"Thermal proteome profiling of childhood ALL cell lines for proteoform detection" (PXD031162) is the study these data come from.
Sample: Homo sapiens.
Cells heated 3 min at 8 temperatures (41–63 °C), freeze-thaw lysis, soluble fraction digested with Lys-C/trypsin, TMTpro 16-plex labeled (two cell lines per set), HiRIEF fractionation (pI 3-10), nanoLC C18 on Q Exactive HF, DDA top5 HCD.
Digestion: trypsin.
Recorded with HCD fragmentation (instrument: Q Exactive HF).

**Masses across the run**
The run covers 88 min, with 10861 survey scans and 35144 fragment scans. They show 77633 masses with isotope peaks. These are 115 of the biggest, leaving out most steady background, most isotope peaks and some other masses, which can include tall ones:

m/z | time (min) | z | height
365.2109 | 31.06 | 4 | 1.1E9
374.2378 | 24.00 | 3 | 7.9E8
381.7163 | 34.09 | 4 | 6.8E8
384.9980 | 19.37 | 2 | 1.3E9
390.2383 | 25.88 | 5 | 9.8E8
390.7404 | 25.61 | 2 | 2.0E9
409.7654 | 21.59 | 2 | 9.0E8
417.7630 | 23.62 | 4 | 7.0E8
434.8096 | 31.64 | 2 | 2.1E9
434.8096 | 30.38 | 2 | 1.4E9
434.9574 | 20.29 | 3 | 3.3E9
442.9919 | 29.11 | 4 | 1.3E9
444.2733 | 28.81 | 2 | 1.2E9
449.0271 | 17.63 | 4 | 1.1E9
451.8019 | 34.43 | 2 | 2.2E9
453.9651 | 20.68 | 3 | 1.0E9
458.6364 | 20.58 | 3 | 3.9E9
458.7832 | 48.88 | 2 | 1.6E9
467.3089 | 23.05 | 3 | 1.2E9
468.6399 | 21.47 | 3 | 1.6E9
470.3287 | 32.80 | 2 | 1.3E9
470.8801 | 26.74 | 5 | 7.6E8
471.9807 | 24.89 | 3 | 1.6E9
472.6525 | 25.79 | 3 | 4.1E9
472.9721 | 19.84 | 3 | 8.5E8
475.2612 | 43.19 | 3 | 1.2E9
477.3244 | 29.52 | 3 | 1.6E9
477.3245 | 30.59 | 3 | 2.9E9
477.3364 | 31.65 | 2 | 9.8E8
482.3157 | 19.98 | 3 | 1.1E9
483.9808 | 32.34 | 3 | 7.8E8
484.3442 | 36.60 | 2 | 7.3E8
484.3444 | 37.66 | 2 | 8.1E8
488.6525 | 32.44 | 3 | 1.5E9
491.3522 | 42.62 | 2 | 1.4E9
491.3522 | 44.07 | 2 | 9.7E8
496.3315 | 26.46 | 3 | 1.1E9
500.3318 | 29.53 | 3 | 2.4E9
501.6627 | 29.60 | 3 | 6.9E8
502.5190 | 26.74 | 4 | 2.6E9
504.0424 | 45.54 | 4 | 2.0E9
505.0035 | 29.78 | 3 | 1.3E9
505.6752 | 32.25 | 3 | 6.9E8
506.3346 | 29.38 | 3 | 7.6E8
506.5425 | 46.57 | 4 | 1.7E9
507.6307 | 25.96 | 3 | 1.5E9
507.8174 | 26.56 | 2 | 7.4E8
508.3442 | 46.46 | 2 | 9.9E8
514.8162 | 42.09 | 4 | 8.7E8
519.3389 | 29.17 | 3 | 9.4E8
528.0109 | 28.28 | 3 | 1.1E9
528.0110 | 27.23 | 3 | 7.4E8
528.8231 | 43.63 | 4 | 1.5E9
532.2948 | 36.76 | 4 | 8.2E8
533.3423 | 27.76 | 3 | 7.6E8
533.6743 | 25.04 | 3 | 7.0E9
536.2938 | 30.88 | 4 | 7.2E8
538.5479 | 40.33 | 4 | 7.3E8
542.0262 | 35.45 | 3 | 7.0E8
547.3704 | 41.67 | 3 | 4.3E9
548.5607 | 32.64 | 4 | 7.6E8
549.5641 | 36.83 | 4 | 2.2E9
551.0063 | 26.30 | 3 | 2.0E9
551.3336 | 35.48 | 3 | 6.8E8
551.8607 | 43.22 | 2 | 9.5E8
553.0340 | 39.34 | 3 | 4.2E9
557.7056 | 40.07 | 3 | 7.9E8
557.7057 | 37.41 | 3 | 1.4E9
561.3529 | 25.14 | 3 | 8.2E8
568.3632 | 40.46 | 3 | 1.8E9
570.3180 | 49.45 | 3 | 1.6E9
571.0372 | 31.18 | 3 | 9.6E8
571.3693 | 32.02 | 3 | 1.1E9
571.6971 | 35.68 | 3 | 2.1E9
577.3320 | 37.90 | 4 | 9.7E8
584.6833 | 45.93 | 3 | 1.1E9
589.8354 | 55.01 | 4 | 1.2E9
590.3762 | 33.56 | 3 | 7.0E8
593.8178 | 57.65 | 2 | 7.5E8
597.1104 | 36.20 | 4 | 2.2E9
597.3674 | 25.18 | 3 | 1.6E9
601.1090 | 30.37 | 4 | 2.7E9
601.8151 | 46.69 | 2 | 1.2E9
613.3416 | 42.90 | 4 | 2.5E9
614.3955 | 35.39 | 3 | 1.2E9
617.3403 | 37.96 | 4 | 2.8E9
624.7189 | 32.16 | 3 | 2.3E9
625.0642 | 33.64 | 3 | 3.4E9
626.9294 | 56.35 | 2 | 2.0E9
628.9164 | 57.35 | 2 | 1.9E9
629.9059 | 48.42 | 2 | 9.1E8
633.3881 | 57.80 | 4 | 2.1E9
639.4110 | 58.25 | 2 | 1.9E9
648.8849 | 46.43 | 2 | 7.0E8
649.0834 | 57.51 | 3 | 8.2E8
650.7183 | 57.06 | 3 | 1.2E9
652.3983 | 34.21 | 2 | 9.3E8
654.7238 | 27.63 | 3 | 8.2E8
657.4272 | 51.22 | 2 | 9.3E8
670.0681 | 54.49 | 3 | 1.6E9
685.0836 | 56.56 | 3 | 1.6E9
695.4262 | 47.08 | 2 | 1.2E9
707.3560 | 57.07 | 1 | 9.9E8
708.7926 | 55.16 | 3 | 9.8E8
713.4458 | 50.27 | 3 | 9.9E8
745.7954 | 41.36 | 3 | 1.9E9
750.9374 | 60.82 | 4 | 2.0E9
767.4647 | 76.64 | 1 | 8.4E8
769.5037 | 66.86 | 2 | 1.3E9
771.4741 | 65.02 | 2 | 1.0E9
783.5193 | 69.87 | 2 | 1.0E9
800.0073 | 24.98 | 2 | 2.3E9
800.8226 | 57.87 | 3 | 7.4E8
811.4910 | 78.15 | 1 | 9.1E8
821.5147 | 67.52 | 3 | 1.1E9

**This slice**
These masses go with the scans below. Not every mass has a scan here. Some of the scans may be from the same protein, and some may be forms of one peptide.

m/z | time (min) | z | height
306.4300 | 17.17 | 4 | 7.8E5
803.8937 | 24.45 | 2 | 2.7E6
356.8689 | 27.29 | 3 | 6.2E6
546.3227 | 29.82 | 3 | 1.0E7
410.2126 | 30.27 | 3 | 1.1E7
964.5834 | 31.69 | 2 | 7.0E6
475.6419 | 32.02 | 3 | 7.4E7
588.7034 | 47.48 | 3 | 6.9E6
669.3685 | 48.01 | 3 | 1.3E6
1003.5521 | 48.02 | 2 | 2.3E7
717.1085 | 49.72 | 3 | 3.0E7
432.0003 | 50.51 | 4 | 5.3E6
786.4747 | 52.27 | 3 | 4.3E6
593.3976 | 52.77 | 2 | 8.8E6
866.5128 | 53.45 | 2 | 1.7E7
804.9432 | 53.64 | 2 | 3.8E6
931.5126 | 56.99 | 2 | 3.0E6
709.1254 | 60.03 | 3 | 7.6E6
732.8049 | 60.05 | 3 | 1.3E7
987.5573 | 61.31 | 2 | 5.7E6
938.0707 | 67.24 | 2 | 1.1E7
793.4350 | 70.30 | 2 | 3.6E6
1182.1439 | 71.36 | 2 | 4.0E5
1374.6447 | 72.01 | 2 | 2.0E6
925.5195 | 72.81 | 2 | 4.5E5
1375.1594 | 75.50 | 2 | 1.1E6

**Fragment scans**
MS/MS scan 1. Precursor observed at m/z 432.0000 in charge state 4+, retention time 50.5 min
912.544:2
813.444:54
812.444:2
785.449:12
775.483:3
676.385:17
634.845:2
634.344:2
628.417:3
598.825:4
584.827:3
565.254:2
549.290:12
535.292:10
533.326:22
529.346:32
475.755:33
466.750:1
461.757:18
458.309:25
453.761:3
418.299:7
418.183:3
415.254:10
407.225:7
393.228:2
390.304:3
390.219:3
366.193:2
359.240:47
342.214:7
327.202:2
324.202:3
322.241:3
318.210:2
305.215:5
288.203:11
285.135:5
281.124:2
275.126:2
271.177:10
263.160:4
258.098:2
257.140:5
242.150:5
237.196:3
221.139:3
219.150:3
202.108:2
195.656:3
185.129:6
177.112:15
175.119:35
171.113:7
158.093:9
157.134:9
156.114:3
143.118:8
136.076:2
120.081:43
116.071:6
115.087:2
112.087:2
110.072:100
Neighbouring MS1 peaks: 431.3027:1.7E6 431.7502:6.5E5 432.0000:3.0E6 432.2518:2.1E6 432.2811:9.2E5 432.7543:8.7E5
Possible identities:
* [TMTpro]-IDE[Methyl]HHFVAVALR, 90%
Assigned peaks: 110.072 immonium H, 112.087 immonium R-NH3, 120.081 immonium F, 143.118 int. VA-CO, 157.134 int. AL-CO, 158.093 y1-NH3, 171.113 int. VA, 175.119 y1, 185.129 int. AL, 242.150 int. AVA, 257.140 int. HF-CO, 271.177 y2-NH3, 275.126 int. HH, 281.124 int. E[Methyl]H, 285.135 int. HF, 288.203 y2, 305.215 intact tag, 342.214 y3-NH3, 359.240 y3, 390.304 a1, 407.225 b4²⁺, 418.183 int. E[Methyl]HH, 418.299 b1, 458.309 y4, 466.750 b5-H2O²⁺, 475.755 b5²⁺, 529.346 y5, 533.326 b2, 549.290 b6²⁺, 565.254 int. E[Methyl]HHF, 598.825 b7²⁺, 628.417 y6, 634.344 b8²⁺, 634.845 b8²⁺ iso1, 676.385 b3, 775.483 y7, 785.449 a4, 813.444 b4, 912.544 y8

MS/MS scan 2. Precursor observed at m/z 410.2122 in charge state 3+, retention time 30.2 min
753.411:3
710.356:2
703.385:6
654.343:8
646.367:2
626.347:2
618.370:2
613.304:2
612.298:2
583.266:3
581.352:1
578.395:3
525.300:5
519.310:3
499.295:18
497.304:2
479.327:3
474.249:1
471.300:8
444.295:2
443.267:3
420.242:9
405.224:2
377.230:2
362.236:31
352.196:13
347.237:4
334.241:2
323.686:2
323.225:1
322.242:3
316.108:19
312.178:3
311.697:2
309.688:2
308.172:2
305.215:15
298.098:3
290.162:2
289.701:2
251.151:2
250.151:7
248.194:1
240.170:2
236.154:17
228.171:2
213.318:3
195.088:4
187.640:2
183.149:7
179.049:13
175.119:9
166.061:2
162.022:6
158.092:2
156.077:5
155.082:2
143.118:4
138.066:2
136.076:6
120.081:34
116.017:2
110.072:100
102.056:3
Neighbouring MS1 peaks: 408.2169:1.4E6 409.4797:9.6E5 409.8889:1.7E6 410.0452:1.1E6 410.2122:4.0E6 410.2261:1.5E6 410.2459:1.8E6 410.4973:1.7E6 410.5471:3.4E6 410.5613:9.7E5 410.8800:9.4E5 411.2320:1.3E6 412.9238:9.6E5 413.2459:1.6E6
Possible identities:
* [TMTpro]-GHFGPIHC[Carbamidomethyl], 98%
Assigned peaks: 110.072 immonium H, 120.081 immonium F, 155.082 int. GP, 179.049 y1, 250.151 b2²⁺, 251.151 int. IH, 298.098 y2-H2O, 305.215 intact tag, 316.108 y2, 323.686 b3²⁺, 334.241 a1, 352.196 b4²⁺, 362.236 b1, 405.224 int. GPIH, 471.300 a2, 499.295 b2, 583.266 y5, 618.370 a3, 646.367 b3, 703.385 b4

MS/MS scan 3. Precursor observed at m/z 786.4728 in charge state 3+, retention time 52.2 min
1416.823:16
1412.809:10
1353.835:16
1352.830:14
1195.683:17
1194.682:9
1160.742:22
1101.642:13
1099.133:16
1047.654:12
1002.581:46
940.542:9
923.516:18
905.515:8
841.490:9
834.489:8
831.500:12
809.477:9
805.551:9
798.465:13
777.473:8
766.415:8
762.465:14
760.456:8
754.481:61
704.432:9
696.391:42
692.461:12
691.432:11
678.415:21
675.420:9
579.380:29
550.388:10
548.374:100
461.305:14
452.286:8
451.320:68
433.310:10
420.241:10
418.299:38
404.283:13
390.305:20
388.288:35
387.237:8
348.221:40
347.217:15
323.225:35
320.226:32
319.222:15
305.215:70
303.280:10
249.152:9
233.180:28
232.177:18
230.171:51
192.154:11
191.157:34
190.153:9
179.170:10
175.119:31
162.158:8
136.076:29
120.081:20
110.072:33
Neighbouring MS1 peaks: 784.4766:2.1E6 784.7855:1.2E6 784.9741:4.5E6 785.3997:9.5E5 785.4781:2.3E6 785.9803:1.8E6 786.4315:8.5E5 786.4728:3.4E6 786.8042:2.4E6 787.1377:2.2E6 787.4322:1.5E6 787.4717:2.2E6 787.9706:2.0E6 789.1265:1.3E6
Possible identities:
* [TMTpro]-IYDLNK[TMTpro]PE[Methyl]AE[Methyl]PK[TMTpro], 90%
Assigned peaks: 136.076 immonium Y, 305.215 intact tag, 390.305 a1, 418.299 b1, 433.310 y1-H2O, 451.320 y1, 548.374 y2, 678.415 b6²⁺, 691.432 y3, 696.391 b3, 762.465 y4, 798.465 b8²⁺, 809.477 b4, 831.500 y9²⁺, 923.516 b5, 1002.581 y6

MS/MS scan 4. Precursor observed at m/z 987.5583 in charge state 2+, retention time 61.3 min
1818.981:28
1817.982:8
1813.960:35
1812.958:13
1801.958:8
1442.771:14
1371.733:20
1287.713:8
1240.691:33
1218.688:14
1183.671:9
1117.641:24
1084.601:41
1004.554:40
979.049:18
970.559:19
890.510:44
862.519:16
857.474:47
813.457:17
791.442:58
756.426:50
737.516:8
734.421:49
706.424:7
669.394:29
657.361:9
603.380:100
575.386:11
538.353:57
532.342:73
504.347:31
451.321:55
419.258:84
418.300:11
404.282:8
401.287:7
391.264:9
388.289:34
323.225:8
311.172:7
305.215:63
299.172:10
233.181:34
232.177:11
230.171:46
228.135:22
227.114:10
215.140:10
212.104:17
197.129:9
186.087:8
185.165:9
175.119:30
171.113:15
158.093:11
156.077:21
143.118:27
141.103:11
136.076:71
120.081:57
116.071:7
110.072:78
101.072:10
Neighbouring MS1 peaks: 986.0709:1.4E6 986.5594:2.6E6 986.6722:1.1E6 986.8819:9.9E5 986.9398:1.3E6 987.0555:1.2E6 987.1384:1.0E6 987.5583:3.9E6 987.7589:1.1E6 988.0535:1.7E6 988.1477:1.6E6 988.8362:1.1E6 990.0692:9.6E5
Possible identities:
* [TMTpro]-NLAMGVNLTSMSK[TMTpro], 99%
Assigned peaks: 197.129 int. LT-H2O, 215.140 int. LT, 228.135 int. NL, 305.215 intact tag, 391.264 a1, 419.258 b1, 451.321 y1, 504.347 a2, 532.342 b2, 538.353 y2, 575.386 a3, 603.380 b3, 669.394 y3, 706.424 a4, 734.421 b4, 756.426 y4, 791.442 b5, 857.474 y5, 862.519 a6, 890.510 b6, 970.559 y6, 979.049 precursor-NH3²⁺, 1004.554 b7, 1084.601 y7, 1117.641 b8, 1183.671 y8, 1218.688 b9, 1240.691 y9, 1287.713 b10-H2O, 1371.733 y10, 1442.771 y11

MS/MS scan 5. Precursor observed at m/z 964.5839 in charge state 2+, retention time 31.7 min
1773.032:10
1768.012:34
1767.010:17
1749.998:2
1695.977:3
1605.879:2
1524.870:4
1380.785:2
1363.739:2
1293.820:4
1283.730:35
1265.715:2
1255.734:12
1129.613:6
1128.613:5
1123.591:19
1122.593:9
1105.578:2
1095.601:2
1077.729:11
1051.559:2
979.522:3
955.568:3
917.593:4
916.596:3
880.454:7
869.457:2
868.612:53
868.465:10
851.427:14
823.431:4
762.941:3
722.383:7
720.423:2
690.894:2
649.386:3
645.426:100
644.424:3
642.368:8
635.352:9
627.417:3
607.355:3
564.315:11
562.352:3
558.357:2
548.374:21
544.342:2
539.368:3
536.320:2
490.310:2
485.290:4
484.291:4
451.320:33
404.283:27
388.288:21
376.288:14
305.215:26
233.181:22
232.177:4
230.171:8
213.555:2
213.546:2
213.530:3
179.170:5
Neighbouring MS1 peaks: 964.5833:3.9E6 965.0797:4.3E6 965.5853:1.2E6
Possible identities:
* [TMTpro]-VC[Carbamidomethyl]ASEK[TMTpro]PPK[TMTpro], 90%
Assigned peaks: 305.215 intact tag, 376.288 a1, 404.283 b1, 451.320 y1, 536.320 a2, 539.368 y4²⁺, 544.342 int. EK[TMTpro]-H2O, 548.374 y2, 562.352 int. EK[TMTpro], 564.315 b2, 607.355 a3, 627.417 y3-H2O, 635.352 b3, 642.368 b6²⁺, 645.426 y3, 649.386 int. SEK[TMTpro], 690.894 b7²⁺, 720.423 int. ASEK[TMTpro], 722.383 b4, 762.941 y8²⁺, 823.431 a5, 851.427 b5, 955.568 precursor-H2O²⁺, 1077.729 y4, 1255.734 a6, 1265.715 b6-H2O, 1283.730 b6, 1380.785 b7, 1524.870 y8

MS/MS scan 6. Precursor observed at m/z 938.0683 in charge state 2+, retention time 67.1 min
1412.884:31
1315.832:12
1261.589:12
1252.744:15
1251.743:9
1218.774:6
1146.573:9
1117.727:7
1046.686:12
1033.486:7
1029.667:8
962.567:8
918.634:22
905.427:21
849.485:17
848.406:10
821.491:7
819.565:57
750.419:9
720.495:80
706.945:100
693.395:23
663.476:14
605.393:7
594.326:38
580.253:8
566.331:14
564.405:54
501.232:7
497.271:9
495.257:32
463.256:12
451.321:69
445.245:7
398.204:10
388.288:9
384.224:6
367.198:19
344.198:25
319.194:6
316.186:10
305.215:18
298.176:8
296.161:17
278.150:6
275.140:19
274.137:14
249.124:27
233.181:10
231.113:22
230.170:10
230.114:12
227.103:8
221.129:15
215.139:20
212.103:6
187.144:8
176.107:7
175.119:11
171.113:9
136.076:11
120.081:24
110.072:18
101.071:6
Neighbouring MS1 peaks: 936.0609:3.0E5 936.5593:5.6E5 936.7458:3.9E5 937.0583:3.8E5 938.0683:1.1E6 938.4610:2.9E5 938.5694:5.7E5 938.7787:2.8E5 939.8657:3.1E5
Possible identities:
* FTITPPTAQVVGVLK[TMTpro], 99%
Assigned peaks: 101.071 immonium Q, 120.081 immonium F, 187.144 int. TI-CO, 215.139 int. TI, 221.129 a2, 231.113 b2-H2O, 249.124 b2, 278.150 int. TPP-H2O, 296.161 int. TPP, 298.176 int. TIT-H2O, 305.215 intact tag, 316.186 int. TIT, 344.198 b3-H2O, 367.198 int. PPTA, 384.224 int. QVVG, 398.204 int. PTAQ, 445.245 b4-H2O, 451.321 y1, 463.256 b4, 495.257 int. PPTAQ, 497.271 int. PTAQV, 564.405 y2, 594.326 int. PPTAQV, 663.476 y3, 706.945 y11²⁺, 720.495 y4, 819.565 y5, 918.634 y6, 1029.667 y7-NH3, 1046.686 y7, 1117.727 y8, 1218.774 y9, 1315.832 y10, 1412.884 y11

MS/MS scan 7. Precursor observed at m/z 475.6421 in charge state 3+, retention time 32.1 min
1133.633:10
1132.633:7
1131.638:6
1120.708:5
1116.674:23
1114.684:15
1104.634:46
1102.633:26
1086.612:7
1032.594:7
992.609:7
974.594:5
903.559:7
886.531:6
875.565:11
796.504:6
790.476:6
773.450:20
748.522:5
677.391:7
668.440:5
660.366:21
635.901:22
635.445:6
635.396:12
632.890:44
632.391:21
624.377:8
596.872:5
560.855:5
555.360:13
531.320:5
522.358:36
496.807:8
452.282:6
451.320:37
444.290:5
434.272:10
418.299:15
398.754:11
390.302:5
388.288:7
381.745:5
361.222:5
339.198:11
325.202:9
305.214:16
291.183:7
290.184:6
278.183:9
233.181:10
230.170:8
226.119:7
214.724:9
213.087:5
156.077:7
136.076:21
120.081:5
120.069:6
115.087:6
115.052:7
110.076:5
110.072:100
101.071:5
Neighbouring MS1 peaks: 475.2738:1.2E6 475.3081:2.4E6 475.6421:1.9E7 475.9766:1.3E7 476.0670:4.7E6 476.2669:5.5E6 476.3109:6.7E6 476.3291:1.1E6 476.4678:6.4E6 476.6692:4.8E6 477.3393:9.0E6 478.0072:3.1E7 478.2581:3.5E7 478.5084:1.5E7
Possible identities:
* [TMTpro]-RSELIAK[TMTpro], 60%
* other, 40%
Assigned peaks: 305.214 intact tag, 339.198 b3²⁺, 451.320 y1, 452.282 b5²⁺, 522.358 y2, 531.320 b2-NH3, 635.445 y3, 660.366 b3-NH3, 677.391 b3, 748.522 y4, 773.450 b4-NH3, 790.476 b4, 875.565 a5, 886.531 b5-NH3, 903.559 b5, 974.594 b6

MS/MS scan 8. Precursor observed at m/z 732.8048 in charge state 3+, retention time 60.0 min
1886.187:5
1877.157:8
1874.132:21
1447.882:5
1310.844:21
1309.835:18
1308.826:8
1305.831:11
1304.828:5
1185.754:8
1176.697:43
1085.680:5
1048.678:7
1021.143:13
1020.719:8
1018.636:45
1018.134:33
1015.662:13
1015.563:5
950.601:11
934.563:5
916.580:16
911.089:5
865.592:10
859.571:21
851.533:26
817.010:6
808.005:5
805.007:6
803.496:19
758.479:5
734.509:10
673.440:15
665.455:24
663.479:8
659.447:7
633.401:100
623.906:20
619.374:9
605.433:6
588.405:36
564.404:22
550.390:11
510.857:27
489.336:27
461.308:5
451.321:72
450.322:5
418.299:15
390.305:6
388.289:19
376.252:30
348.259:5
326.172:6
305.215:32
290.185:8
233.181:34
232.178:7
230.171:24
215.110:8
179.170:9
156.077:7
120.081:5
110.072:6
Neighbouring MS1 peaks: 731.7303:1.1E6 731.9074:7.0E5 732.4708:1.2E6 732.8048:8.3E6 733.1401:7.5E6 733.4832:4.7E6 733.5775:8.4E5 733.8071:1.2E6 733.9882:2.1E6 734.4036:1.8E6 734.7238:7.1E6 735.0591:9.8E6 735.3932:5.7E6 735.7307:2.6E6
Possible identities:
* [TMTpro]-ALVK[TMTpro]PEVWTLK[TMTpro], 99%
Assigned peaks: 305.215 intact tag, 326.172 int. PEV, 348.259 a1, 376.252 b1, 451.321 y1, 489.336 b2, 510.857 b4²⁺, 564.404 y2, 588.405 b3, 623.906 b6²⁺, 665.455 y3, 673.440 b7²⁺, 758.479 int. VK[TMTpro]PE, 805.007 y8²⁺, 808.005 b9-H2O²⁺, 817.010 b9²⁺, 851.533 y4, 911.089 y10²⁺, 950.601 y5, 1176.697 y7

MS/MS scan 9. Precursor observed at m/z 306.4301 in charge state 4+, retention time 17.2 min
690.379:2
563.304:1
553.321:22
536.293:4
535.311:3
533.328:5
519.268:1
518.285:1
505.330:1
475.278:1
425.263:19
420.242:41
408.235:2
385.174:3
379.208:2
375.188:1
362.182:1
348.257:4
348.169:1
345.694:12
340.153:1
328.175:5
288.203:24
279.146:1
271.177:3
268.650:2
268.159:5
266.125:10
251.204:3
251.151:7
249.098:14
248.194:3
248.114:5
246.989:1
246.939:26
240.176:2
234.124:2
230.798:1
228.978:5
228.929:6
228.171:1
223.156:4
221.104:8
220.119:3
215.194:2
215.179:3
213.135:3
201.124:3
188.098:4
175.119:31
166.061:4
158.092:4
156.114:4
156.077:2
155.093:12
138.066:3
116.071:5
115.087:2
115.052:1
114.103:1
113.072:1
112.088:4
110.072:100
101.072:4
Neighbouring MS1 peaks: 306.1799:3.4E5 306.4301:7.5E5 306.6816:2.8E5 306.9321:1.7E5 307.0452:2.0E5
Possible identities:
* [TMTpro]-DLHQHLR, 99%
Assigned peaks: 101.072 immonium Q, 110.072 immonium H, 112.088 immonium R-NH3, 158.092 y1-NH3, 175.119 y1, 213.135 y3²⁺, 223.156 int. LH-CO, 230.798 y5³⁺, 251.151 int. LH, 266.125 int. HQ, 268.650 y4-NH3²⁺, 271.177 y2-NH3, 288.203 y2, 345.694 y5²⁺, 379.208 int. LHQ, 408.235 y3-NH3, 420.242 b1, 425.263 y3, 505.330 a2, 533.328 b2, 535.311 y4-H2O, 536.293 y4-NH3, 553.321 y4, 690.379 y5

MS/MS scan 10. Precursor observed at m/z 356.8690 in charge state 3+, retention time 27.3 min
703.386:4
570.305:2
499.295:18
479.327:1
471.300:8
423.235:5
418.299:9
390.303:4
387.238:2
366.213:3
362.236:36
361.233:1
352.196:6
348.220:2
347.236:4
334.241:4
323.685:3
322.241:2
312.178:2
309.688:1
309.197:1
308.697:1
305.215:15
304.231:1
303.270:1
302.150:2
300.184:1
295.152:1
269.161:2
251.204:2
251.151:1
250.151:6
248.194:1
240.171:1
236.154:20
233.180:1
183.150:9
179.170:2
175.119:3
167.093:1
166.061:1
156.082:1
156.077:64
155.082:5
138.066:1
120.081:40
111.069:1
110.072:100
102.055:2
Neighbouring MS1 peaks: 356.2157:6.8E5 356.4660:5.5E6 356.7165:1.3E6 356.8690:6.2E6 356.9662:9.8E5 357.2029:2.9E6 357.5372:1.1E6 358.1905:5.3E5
Against scan 2, this peptide measures about 160.03 Da lighter. Shared peaks include that scan's b1, b2, b2²⁺, b3²⁺, b4 and b4²⁺. Moved by the same mass: that scan's y2 to 156.077 (y1 here), y5 to 423.235 (y4 here).
Possible identities:
* [TMTpro]-GHFGPIH, 99%
Assigned peaks: 110.072 immonium H, 120.081 immonium F, 138.066 y1-H2O, 155.082 int. GP, 156.077 y1, 250.151 b2²⁺, 251.151 y2-H2O, 269.161 y2, 302.150 int. FGP, 305.215 intact tag, 323.685 b3²⁺, 334.241 a1, 352.196 b4²⁺, 362.236 b1, 366.213 y3, 423.235 y4, 471.300 a2, 499.295 b2, 570.305 y5, 703.386 b4

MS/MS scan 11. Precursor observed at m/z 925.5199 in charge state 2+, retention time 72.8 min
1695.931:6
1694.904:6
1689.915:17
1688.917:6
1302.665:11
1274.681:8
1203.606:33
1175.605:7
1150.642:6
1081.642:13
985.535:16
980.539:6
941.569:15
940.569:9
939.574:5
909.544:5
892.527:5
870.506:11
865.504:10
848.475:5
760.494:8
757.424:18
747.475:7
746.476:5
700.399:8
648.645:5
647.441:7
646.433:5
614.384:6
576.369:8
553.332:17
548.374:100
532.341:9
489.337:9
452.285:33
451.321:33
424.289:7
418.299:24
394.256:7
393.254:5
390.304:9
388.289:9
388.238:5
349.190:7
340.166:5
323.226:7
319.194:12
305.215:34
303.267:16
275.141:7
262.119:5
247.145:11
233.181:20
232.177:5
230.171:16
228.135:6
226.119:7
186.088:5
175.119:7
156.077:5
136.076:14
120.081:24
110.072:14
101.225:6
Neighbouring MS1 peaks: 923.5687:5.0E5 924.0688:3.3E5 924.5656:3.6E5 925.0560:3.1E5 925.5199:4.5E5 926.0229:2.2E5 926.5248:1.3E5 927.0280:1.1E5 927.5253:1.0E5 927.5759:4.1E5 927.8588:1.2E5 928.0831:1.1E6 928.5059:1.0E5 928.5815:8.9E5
Possible identities:
* [TMTpro]-FTFGLDW[Dioxidation]VPK[TMTpro], 90%
Assigned peaks: 120.081 immonium F, 305.215 intact tag, 424.289 a1, 451.321 y1, 452.285 b1, 548.374 y2, 553.332 b2, 647.441 y3, 700.399 b3, 757.424 b4, 848.475 y4-NH3, 865.504 y4, 870.506 b5, 980.539 y5, 985.535 b6, 1150.642 y7, 1175.605 a7, 1203.606 b7, 1274.681 a8, 1302.665 b8

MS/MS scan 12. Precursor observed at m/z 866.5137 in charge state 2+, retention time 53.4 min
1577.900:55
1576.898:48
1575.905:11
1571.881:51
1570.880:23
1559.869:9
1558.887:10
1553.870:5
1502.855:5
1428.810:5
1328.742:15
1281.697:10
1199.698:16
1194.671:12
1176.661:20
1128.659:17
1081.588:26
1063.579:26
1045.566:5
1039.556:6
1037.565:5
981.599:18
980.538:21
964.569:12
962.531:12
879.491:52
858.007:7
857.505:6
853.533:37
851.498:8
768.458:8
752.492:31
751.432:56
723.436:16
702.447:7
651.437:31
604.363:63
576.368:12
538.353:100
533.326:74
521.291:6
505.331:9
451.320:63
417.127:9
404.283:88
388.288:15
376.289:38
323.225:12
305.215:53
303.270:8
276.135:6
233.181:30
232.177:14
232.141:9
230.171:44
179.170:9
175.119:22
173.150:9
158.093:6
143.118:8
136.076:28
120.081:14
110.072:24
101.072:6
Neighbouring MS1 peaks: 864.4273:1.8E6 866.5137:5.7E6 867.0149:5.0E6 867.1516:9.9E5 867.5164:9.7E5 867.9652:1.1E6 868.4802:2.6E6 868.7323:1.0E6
Possible identities:
* [TMTpro]-VEAFQTTISK[TMTpro], 99%
Assigned peaks: 101.072 immonium Q, 120.081 immonium F, 276.135 int. FQ, 305.215 intact tag, 376.289 a1, 404.283 b1, 451.320 y1, 505.331 a2, 533.326 b2, 538.353 y2, 576.368 a3, 604.363 b3, 651.437 y3, 723.436 a4, 751.432 b4, 752.492 y4, 851.498 a5, 853.533 y5, 857.505 precursor-H2O²⁺, 858.007 precursor-H2O²⁺ iso1, 879.491 b5, 962.531 b6-H2O, 964.569 y6-NH3, 980.538 b6, 981.599 y6, 1063.579 b7-H2O, 1081.588 b7, 1128.659 y7, 1176.661 b8-H2O, 1194.671 b8, 1199.698 y8, 1281.697 b9, 1328.742 y9

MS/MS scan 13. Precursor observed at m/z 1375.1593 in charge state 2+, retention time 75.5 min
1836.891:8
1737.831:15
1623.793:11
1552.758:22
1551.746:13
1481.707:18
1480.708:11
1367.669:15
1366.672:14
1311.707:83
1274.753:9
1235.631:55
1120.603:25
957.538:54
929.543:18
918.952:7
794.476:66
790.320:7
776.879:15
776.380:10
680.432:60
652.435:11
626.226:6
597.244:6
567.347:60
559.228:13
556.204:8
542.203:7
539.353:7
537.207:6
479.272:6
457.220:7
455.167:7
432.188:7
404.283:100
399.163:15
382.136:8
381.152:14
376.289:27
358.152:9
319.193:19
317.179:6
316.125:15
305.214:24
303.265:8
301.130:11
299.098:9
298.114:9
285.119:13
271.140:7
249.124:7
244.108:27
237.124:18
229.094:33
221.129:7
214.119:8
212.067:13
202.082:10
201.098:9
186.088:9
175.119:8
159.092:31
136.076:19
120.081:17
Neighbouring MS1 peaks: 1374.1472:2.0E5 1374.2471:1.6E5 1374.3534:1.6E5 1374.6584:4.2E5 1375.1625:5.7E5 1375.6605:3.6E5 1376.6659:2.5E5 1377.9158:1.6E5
Possible identities:
* [TMTpro]-VYINYYDMNAANVGW[Oxidation]NNSTFA isolated at M+2, 75%
* other, 25%
Assigned peaks: 120.081 immonium F, 136.076 immonium Y, 159.092 immonium W, 186.088 int. NA, 201.098 int. NN-CO, 202.082 int. NS, 214.119 int. NV, 221.129 int. TF-CO, 229.094 int. NN, 237.124 y2, 249.124 int. TF, 271.140 int. NVG, 298.114 int. NNS-H2O, 305.214 intact tag, 316.125 int. NNS, 376.289 a1, 404.283 b1, 539.353 a2, 556.204 int. NYYD, 567.347 b2, 652.435 a3, 680.432 b3, 794.476 b4, 929.543 a5, 957.538 b5, 1120.603 b6, 1235.631 b7, 1366.672 b8, 1367.669 b8 iso1, 1480.708 b9, 1481.707 b9 iso1, 1551.746 b10, 1552.758 b10 iso1

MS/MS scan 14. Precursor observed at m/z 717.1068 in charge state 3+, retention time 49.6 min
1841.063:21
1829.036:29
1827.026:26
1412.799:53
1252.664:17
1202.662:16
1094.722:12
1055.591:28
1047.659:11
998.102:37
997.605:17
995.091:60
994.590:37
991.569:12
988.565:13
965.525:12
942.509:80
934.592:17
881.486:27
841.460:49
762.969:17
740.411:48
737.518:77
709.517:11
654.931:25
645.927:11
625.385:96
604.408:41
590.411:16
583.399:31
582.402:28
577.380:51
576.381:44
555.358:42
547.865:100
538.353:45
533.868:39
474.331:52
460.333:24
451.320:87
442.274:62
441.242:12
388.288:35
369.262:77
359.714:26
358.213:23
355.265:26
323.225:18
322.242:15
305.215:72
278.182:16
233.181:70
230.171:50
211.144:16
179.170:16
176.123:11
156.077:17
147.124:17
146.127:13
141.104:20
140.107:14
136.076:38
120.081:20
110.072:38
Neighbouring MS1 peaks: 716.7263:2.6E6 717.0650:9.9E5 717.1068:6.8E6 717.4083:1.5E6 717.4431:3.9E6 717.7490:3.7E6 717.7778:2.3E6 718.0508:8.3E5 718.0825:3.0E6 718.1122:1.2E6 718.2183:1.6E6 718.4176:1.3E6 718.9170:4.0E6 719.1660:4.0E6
Possible identities:
* [TMTpro]-K[TMTpro]PLFITTDSSK[TMTpro], 99%
Assigned peaks: 120.081 immonium F, 211.144 int. PL, 305.215 intact tag, 358.213 int. PLF, 369.262 b1²⁺, 451.320 y1, 474.331 b3²⁺, 538.353 y2, 547.865 b4²⁺, 604.408 b5²⁺, 625.385 y3, 645.927 b6-H2O²⁺, 654.931 b6²⁺, 709.517 a1, 737.518 b1, 740.411 y4, 762.969 b8²⁺, 841.460 y5, 942.509 y6, 1055.591 y7, 1094.722 b4, 1202.662 y8, 1412.799 y10

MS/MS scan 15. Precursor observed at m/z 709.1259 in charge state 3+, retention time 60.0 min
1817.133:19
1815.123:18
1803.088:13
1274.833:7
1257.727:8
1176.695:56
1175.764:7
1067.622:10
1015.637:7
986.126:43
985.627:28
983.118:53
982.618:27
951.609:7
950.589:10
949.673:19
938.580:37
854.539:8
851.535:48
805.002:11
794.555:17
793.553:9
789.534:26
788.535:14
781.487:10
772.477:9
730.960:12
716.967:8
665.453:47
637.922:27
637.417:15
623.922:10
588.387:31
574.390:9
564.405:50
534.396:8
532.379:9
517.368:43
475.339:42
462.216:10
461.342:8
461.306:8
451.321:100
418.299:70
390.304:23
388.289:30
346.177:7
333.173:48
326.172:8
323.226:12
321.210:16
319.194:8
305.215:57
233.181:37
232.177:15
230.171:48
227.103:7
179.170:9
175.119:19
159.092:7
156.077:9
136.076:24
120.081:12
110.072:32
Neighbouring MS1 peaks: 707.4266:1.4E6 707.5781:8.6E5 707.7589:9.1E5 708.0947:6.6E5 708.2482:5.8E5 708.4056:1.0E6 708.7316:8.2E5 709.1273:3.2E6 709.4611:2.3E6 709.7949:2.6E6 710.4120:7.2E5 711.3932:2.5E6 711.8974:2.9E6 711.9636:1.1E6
Against scan 8, this peptide measures about 71.04 Da lighter. The two peak together, so the shorter may have broken off the longer in the ion source. Shared peaks include scan 8's y1, y2, y3, y4, y7 and y8²⁺. Shifted by that mass, divided by the ion's charge: scan 8's b2 to 418.299 (b1 here), b3 to 517.368 (b2 here), b4²⁺ to 475.339 (b3²⁺ here), b6²⁺ to 588.387 (b5²⁺ here), b7²⁺ to 637.922 (b6²⁺ here).
Possible identities:
* [TMTpro]-LVK[TMTpro]PEVWTLK[TMTpro], 99%
Assigned peaks: 159.092 immonium W, 227.103 int. PE, 305.215 intact tag, 326.172 int. PEV, 390.304 a1, 418.299 b1, 451.321 y1, 475.339 b3²⁺, 517.368 b2, 532.379 int. VK[TMTpro], 564.405 y2, 588.387 b5²⁺, 637.922 b6²⁺, 665.453 y3, 730.960 b7²⁺, 772.477 b8-H2O²⁺, 781.487 b8²⁺, 805.002 y8²⁺, 851.535 y4, 854.539 y9²⁺, 949.673 b3, 1175.764 b5, 1176.695 y7, 1274.833 b6

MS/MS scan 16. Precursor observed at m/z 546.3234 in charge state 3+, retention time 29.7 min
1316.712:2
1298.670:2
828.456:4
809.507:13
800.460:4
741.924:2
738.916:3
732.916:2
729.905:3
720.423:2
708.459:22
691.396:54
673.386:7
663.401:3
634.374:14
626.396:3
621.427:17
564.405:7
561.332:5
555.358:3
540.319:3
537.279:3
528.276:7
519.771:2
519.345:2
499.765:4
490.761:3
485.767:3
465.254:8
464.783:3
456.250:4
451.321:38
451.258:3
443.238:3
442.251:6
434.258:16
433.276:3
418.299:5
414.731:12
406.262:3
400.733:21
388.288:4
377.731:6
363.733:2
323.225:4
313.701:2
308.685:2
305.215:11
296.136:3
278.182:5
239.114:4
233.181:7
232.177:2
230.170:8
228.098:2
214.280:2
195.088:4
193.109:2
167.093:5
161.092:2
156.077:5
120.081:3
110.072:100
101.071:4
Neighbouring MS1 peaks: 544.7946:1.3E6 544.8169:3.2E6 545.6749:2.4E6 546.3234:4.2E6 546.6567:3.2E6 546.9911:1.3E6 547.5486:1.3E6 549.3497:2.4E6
Possible identities:
* [TMTpro]-EISGHTSGIK[TMTpro], 99%
Assigned peaks: 110.072 immonium H, 167.093 int. GH-CO, 195.088 int. GH, 239.114 int. HT, 296.136 int. GHT, 305.215 intact tag, 406.262 a1, 414.731 b5²⁺, 434.258 b1, 451.321 y1, 456.250 b6-H2O²⁺, 464.783 y6-H2O²⁺, 465.254 b6²⁺, 499.765 b7-H2O²⁺, 519.345 a2, 528.276 b8-H2O²⁺, 537.279 b8²⁺, 540.319 precursor-H2O³⁺, 564.405 y2, 621.427 y3, 634.374 b3, 663.401 a4, 673.386 b4-H2O, 691.396 b4, 708.459 y4, 800.460 a5, 809.507 y5, 828.456 b5

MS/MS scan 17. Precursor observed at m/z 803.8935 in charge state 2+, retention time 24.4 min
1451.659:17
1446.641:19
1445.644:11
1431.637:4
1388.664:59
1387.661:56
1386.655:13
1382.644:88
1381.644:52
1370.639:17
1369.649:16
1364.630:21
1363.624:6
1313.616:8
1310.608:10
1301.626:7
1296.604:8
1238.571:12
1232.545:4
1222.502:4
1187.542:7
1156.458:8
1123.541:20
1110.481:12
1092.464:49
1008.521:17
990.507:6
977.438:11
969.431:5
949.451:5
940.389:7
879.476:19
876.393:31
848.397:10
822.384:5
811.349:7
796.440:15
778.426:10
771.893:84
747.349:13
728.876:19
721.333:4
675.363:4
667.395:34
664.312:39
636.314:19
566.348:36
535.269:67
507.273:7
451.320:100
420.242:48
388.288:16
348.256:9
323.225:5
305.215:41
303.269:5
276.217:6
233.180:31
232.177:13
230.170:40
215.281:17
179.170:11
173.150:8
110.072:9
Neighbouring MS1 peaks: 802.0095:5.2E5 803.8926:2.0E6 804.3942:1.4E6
Possible identities:
* [TMTpro]-DDEM[Oxidation]ETDK[TMTpro], 99%
Assigned peaks: 305.215 intact tag, 420.242 b1, 451.320 y1, 507.273 a2, 535.269 b2, 566.348 y2, 636.314 a3, 664.312 b3, 667.395 y3, 747.349 b4-CH4SO, 771.893 precursor-CH4SO²⁺, 778.426 y4-H2O, 796.440 y4, 811.349 b4, 876.393 b5-CH4SO, 879.476 y5-CH4SO, 940.389 b5, 977.438 b6-CH4SO, 1008.521 y6-CH4SO, 1092.464 b7-CH4SO, 1123.541 y7-CH4SO, 1156.458 b7, 1187.542 y7

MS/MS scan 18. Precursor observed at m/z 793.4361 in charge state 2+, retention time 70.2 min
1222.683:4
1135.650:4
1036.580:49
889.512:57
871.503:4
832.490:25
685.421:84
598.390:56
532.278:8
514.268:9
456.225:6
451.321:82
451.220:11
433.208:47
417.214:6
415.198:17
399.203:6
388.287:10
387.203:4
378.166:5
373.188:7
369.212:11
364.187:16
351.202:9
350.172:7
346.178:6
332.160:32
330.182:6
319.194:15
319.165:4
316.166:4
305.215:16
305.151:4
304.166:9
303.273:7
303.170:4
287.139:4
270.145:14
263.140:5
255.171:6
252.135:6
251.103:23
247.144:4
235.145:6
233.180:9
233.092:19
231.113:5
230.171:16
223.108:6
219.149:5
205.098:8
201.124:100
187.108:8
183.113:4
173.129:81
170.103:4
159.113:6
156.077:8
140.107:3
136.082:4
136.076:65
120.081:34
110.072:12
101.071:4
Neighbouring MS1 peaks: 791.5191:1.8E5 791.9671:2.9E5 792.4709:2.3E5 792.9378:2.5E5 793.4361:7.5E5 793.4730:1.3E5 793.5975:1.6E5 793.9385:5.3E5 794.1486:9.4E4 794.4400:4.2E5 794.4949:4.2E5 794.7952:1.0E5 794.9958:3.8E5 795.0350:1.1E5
Possible identities:
* TVYSVFGFSFK[TMTpro], 99%
Assigned peaks: 120.081 immonium F, 136.076 immonium Y, 159.113 int. SV-CO, 173.129 a2, 183.113 b2-H2O, 187.108 int. SV, 201.124 b2, 205.098 int. FG, 219.149 int. VF-CO, 223.108 int. YS-CO, 233.092 int. YS-H2O, 235.145 int. VY-CO, 247.144 int. VF, 251.103 int. YS, 263.140 int. VY, 304.166 int. VFG, 305.215 intact tag, 332.160 int. VYS-H2O, 346.178 b3-H2O, 350.172 int. VYS, 364.187 b3, 433.208 b4-H2O, 451.220 b4, 451.321 y1, 532.278 b5-H2O, 598.390 y2, 685.421 y3, 832.490 y4, 871.503 y5-H2O, 889.512 y5, 1036.580 y6, 1135.650 y7, 1222.683 y8

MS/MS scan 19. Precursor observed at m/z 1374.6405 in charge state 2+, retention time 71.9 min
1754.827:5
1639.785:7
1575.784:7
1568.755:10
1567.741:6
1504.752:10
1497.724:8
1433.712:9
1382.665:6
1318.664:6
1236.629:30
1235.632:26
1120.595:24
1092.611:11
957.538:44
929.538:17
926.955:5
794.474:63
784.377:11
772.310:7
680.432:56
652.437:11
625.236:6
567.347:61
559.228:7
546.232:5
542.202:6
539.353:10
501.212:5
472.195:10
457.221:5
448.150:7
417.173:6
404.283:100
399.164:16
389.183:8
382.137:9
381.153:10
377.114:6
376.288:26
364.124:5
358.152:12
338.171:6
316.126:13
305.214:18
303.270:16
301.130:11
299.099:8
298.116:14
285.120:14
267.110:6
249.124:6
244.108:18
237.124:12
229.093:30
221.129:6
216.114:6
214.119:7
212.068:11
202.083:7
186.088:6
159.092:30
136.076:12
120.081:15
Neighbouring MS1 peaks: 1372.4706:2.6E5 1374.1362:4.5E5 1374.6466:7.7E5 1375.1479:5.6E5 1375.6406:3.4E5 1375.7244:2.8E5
Possible identities:
* [TMTpro]-VYINYYDM[Oxidation]NAANVGWNNSTFA isolated at M+1, 40%
* [TMTpro]-VYINYYDM[Oxidation]NAAN[Deamidated]VGWNNSTFA, 25%
* [TMTpro]-VYINYYDM[Oxidation]NAANVGWN[Deamidated]NSTFA, 15%
* [TMTpro]-VYINYYDM[Oxidation]NAANVGWNN[Deamidated]STFA, 10%
* other, 10%
Assigned peaks (best match): 120.081 immonium F, 136.076 immonium Y, 159.092 immonium W, 186.088 int. NA, 202.083 int. NS, 214.119 int. NV, 216.114 int. GW-CO, 221.129 int. TF-CO, 229.093 int. NN, 237.124 y2, 244.108 int. GW, 249.124 int. TF, 298.116 int. NNS-H2O, 301.130 int. WN, 305.214 intact tag, 316.126 int. NNS, 338.171 y3, 358.152 int. GWN, 376.288 a1, 377.114 int. DM[Oxidation]N, 404.283 b1, 417.173 int. NNST, 448.150 int. DM[Oxidation]NA, 457.221 int. NVGW, 472.195 int. GWNN, 539.353 a2, 567.347 b2, 652.437 a3, 680.432 b3, 794.474 b4, 929.538 a5, 957.538 b5, 1092.611 a6, 1120.595 b6, 1235.632 b7, 1236.629 b7 iso1, 1318.664 b8-CH4SO, 1382.665 b8, 1567.741 b10, 1568.755 b10 iso1

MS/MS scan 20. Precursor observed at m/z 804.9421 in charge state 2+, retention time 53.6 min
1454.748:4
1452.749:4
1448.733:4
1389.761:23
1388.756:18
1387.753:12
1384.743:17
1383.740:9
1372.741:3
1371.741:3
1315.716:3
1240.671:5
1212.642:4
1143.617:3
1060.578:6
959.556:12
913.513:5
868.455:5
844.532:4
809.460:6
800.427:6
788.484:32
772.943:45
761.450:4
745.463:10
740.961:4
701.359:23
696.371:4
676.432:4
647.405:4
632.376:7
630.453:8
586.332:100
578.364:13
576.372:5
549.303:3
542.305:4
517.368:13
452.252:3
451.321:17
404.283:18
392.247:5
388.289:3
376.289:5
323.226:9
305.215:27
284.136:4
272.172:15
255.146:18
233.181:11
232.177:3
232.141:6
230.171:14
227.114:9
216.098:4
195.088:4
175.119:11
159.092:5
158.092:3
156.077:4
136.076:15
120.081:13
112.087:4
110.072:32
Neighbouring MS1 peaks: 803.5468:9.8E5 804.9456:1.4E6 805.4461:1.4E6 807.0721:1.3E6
Possible identities:
* [TMTpro]-PM[Oxidation]FIVN[Deamidated]TNVPR, 98%
Assigned peaks: 112.087 immonium R-NH3, 120.081 immonium F, 158.092 y1-NH3, 175.119 y1, 255.146 y2-NH3, 272.172 y2, 305.215 intact tag, 549.303 b2, 586.332 y5, 632.376 b3-CH4SO, 696.371 b3, 701.359 y6, 745.463 b4-CH4SO, 772.943 precursor-CH4SO²⁺, 800.427 y7, 809.460 b4, 844.532 b5-CH4SO, 913.513 y8, 959.556 b6-CH4SO, 1060.578 y9, 1143.617 y10-CH4SO

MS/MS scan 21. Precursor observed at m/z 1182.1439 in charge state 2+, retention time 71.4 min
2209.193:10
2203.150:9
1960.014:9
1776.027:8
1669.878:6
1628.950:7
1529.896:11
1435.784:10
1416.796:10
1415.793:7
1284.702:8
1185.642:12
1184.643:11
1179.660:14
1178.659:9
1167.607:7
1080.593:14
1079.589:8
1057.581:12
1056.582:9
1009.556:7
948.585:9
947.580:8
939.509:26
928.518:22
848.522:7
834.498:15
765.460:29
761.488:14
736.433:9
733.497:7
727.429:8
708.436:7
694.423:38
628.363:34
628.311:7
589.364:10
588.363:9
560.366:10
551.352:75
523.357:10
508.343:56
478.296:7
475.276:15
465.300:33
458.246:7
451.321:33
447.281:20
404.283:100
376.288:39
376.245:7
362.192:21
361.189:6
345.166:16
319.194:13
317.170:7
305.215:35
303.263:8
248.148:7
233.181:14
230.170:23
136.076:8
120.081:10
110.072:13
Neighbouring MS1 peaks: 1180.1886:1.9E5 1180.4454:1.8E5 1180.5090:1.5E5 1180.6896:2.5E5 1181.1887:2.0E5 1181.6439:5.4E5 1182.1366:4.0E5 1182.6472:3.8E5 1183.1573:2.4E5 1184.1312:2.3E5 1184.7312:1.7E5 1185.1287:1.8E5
Possible identities:
* [TMTpro]-VFPLSC[Carbamidomethyl]AVQ[Deamidated]QYAWGK[TMTpro], 75%
* [TMTpro]-VFPLSC[Carbamidomethyl]AVQQ[Deamidated]YAWGK[TMTpro], 15%
The doubt is over which residue is modified.
Assigned peaks (best match): 120.081 immonium F, 136.076 immonium Y, 305.215 intact tag, 376.288 a1, 404.283 b1, 451.321 y1, 508.343 y2, 523.357 a2, 551.352 b2, 628.311 int. PLSC[Carbamidomethyl]AV, 694.423 y3, 733.497 a4, 761.488 b4, 765.460 y4, 848.522 b5, 928.518 y5, 1056.582 y6, 1057.581 y6 iso1, 1079.589 b7, 1178.659 b8, 1284.702 y8, 1960.014 y14

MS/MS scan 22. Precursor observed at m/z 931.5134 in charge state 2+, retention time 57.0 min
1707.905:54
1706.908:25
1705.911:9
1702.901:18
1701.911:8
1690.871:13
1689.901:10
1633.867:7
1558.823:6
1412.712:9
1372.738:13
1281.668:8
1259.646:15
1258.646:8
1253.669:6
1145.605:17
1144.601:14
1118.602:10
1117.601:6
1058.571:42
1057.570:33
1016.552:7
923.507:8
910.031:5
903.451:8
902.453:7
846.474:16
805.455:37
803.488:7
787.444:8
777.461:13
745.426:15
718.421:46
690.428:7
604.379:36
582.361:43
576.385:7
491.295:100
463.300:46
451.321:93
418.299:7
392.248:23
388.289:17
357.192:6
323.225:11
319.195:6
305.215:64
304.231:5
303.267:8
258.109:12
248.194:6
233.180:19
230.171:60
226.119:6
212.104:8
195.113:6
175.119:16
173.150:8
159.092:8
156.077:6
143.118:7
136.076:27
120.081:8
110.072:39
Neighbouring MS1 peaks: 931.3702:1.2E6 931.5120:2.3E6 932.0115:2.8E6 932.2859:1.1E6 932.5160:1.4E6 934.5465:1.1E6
Possible identities:
* [TMTpro]-WLNSPNTYMK[TMTpro], 99%
Assigned peaks: 136.076 immonium Y, 159.092 immonium W, 212.104 int. PN, 305.215 intact tag, 451.321 y1, 463.300 a1, 491.295 b1, 576.385 a2, 582.361 y2, 604.379 b2, 690.428 a3, 718.421 b3, 745.426 y3, 777.461 a4, 787.444 b4-H2O, 805.455 b4, 846.474 y4, 1016.552 b6, 1057.570 y6, 1058.571 y6 iso1, 1117.601 b7, 1144.601 y7, 1145.605 y7 iso1, 1258.646 y8

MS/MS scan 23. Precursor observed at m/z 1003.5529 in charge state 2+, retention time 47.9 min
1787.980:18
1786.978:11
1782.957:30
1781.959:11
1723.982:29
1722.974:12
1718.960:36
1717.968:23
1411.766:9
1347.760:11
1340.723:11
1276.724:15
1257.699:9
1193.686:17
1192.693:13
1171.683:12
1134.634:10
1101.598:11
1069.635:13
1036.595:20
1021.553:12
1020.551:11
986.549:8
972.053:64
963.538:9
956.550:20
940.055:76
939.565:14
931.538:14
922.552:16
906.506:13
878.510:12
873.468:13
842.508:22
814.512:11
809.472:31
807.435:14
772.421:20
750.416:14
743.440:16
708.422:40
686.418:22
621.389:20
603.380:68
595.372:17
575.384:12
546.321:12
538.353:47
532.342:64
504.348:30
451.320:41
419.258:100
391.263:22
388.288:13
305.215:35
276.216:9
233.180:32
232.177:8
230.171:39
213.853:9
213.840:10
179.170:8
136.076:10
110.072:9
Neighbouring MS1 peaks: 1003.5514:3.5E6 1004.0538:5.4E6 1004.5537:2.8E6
Relative to scan 4, the neutral mass is about 31.99 Da heavier. The peaks in common include scan 4's b1, b2, b3, y1 and y2.
Possible identities:
* [TMTpro]-NLAM[Oxidation]GVNLTSM[Oxidation]SK[TMTpro], 99%
Assigned peaks: 305.215 intact tag, 391.263 a1, 419.258 b1, 451.320 y1, 504.348 a2, 532.342 b2, 538.353 y2, 575.384 a3, 603.380 b3, 621.389 y3-CH4SO, 686.418 b4-CH4SO, 708.422 y4-CH4SO, 743.440 b5-CH4SO, 750.416 b4, 772.421 y4, 807.435 b5, 809.472 y5-CH4SO, 842.508 b6-CH4SO, 873.468 y5, 878.510 a6, 906.506 b6, 922.552 y6-CH4SO, 956.550 b7-CH4SO, 986.549 y6, 1020.551 b7, 1021.553 b7 iso1, 1036.595 y7-CH4SO, 1069.635 b8-CH4SO, 1192.693 y9-CH4SO

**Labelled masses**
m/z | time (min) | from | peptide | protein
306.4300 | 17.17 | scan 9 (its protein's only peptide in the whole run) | [TMTpro]-DLHQHLR | VMA12 (rests on one peptide)
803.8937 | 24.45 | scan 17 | [TMTpro]-DDEM[Oxidation]ETDK[TMTpro] | PSME2
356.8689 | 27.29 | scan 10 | [TMTpro]-GHFGPIH | STRAP
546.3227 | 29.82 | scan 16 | [TMTpro]-EISGHTSGIK[TMTpro] | STRAP
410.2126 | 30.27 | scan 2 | [TMTpro]-GHFGPIHC[Carbamidomethyl] | STRAP
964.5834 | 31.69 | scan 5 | [TMTpro]-VC[Carbamidomethyl]ASEK[TMTpro]PPK[TMTpro] | USP5
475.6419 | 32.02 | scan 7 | [TMTpro]-RSELIAK[TMTpro] (uncertain) | SET (or a close relative), if the peptide is right
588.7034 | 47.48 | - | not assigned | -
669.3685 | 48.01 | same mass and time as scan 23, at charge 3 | [TMTpro]-NLAM[Oxidation]GVNLTSM[Oxidation]SK[TMTpro] | PCNA
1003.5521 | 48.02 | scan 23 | [TMTpro]-NLAM[Oxidation]GVNLTSM[Oxidation]SK[TMTpro] | PCNA
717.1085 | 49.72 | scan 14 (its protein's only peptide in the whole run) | [TMTpro]-K[TMTpro]PLFITTDSSK[TMTpro] | KDM3B (rests on one peptide)
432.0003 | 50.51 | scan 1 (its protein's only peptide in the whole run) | [TMTpro]-IDE[Methyl]HHFVAVALR | AASDHPPT (rests on one peptide)
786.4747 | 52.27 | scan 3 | [TMTpro]-IYDLNK[TMTpro]PE[Methyl]AE[Methyl]PK[TMTpro] | STRAP
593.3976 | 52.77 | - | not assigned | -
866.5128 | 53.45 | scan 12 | [TMTpro]-VEAFQTTISK[TMTpro] | PSME2
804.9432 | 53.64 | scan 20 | [TMTpro]-PM[Oxidation]FIVN[Deamidated]TNVPR | MIF
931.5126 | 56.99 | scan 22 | [TMTpro]-WLNSPNTYMK[TMTpro] | ADD3
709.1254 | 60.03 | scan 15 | [TMTpro]-LVK[TMTpro]PEVWTLK[TMTpro] | PSME2
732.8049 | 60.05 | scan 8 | [TMTpro]-ALVK[TMTpro]PEVWTLK[TMTpro] | PSME2
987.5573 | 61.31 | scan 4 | [TMTpro]-NLAMGVNLTSMSK[TMTpro] | PCNA
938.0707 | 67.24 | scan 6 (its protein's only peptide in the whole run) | FTITPPTAQVVGVLK[TMTpro] | CAPZA1 (rests on one peptide)
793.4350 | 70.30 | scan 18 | TVYSVFGFSFK[TMTpro] | TARS1
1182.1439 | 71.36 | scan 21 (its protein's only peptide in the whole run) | [TMTpro]-VFPLSC[Carbamidomethyl]AVQ[Deamidated]QYAWGK[TMTpro] (site uncertain) | MPI (rests on one peptide)
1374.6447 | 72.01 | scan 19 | [TMTpro]-VYINYYDM[Oxidation]NAANVGWNNSTFA isolated at M+1 (modification uncertain) | MIF
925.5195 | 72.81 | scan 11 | [TMTpro]-FTFGLDW[Dioxidation]VPK[TMTpro] | USP5 (or a close relative)
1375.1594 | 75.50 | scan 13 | [TMTpro]-VYINYYDMNAANVGW[Oxidation]NNSTFA isolated at M+2 (uncertain) | MIF, if the peptide is right

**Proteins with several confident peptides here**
- Scans 2, 3, 10 and 16: 4 peptides of Serine-threonine kinase receptor-associated protein (STRAP, Q9Y3F4). These scans cover residues 126-147 and 263-270 of its 350 residues.
- Scans 5 and 11: 2 peptides of Ubiquitin carboxyl-terminal hydrolase 5 (USP5, P45974). These scans cover residues 576-585 and 837-845 of its 858 residues. 1 of the peptides could also come from a close relative.
- Scans 8, 12, 15 and 17: 4 peptides of Proteasome activator complex subunit 2 (PSME2, Q9UL46). These scans cover residues 75-82, 105-115 and 157-166 of its 239 residues.
- Scans 19 and 20: 2 peptides of Macrophage migration inhibitory factor (MIF, P14174). These scans cover residues 2-12 and 95-115 of its 115 residues. Scan 13 may belong here too.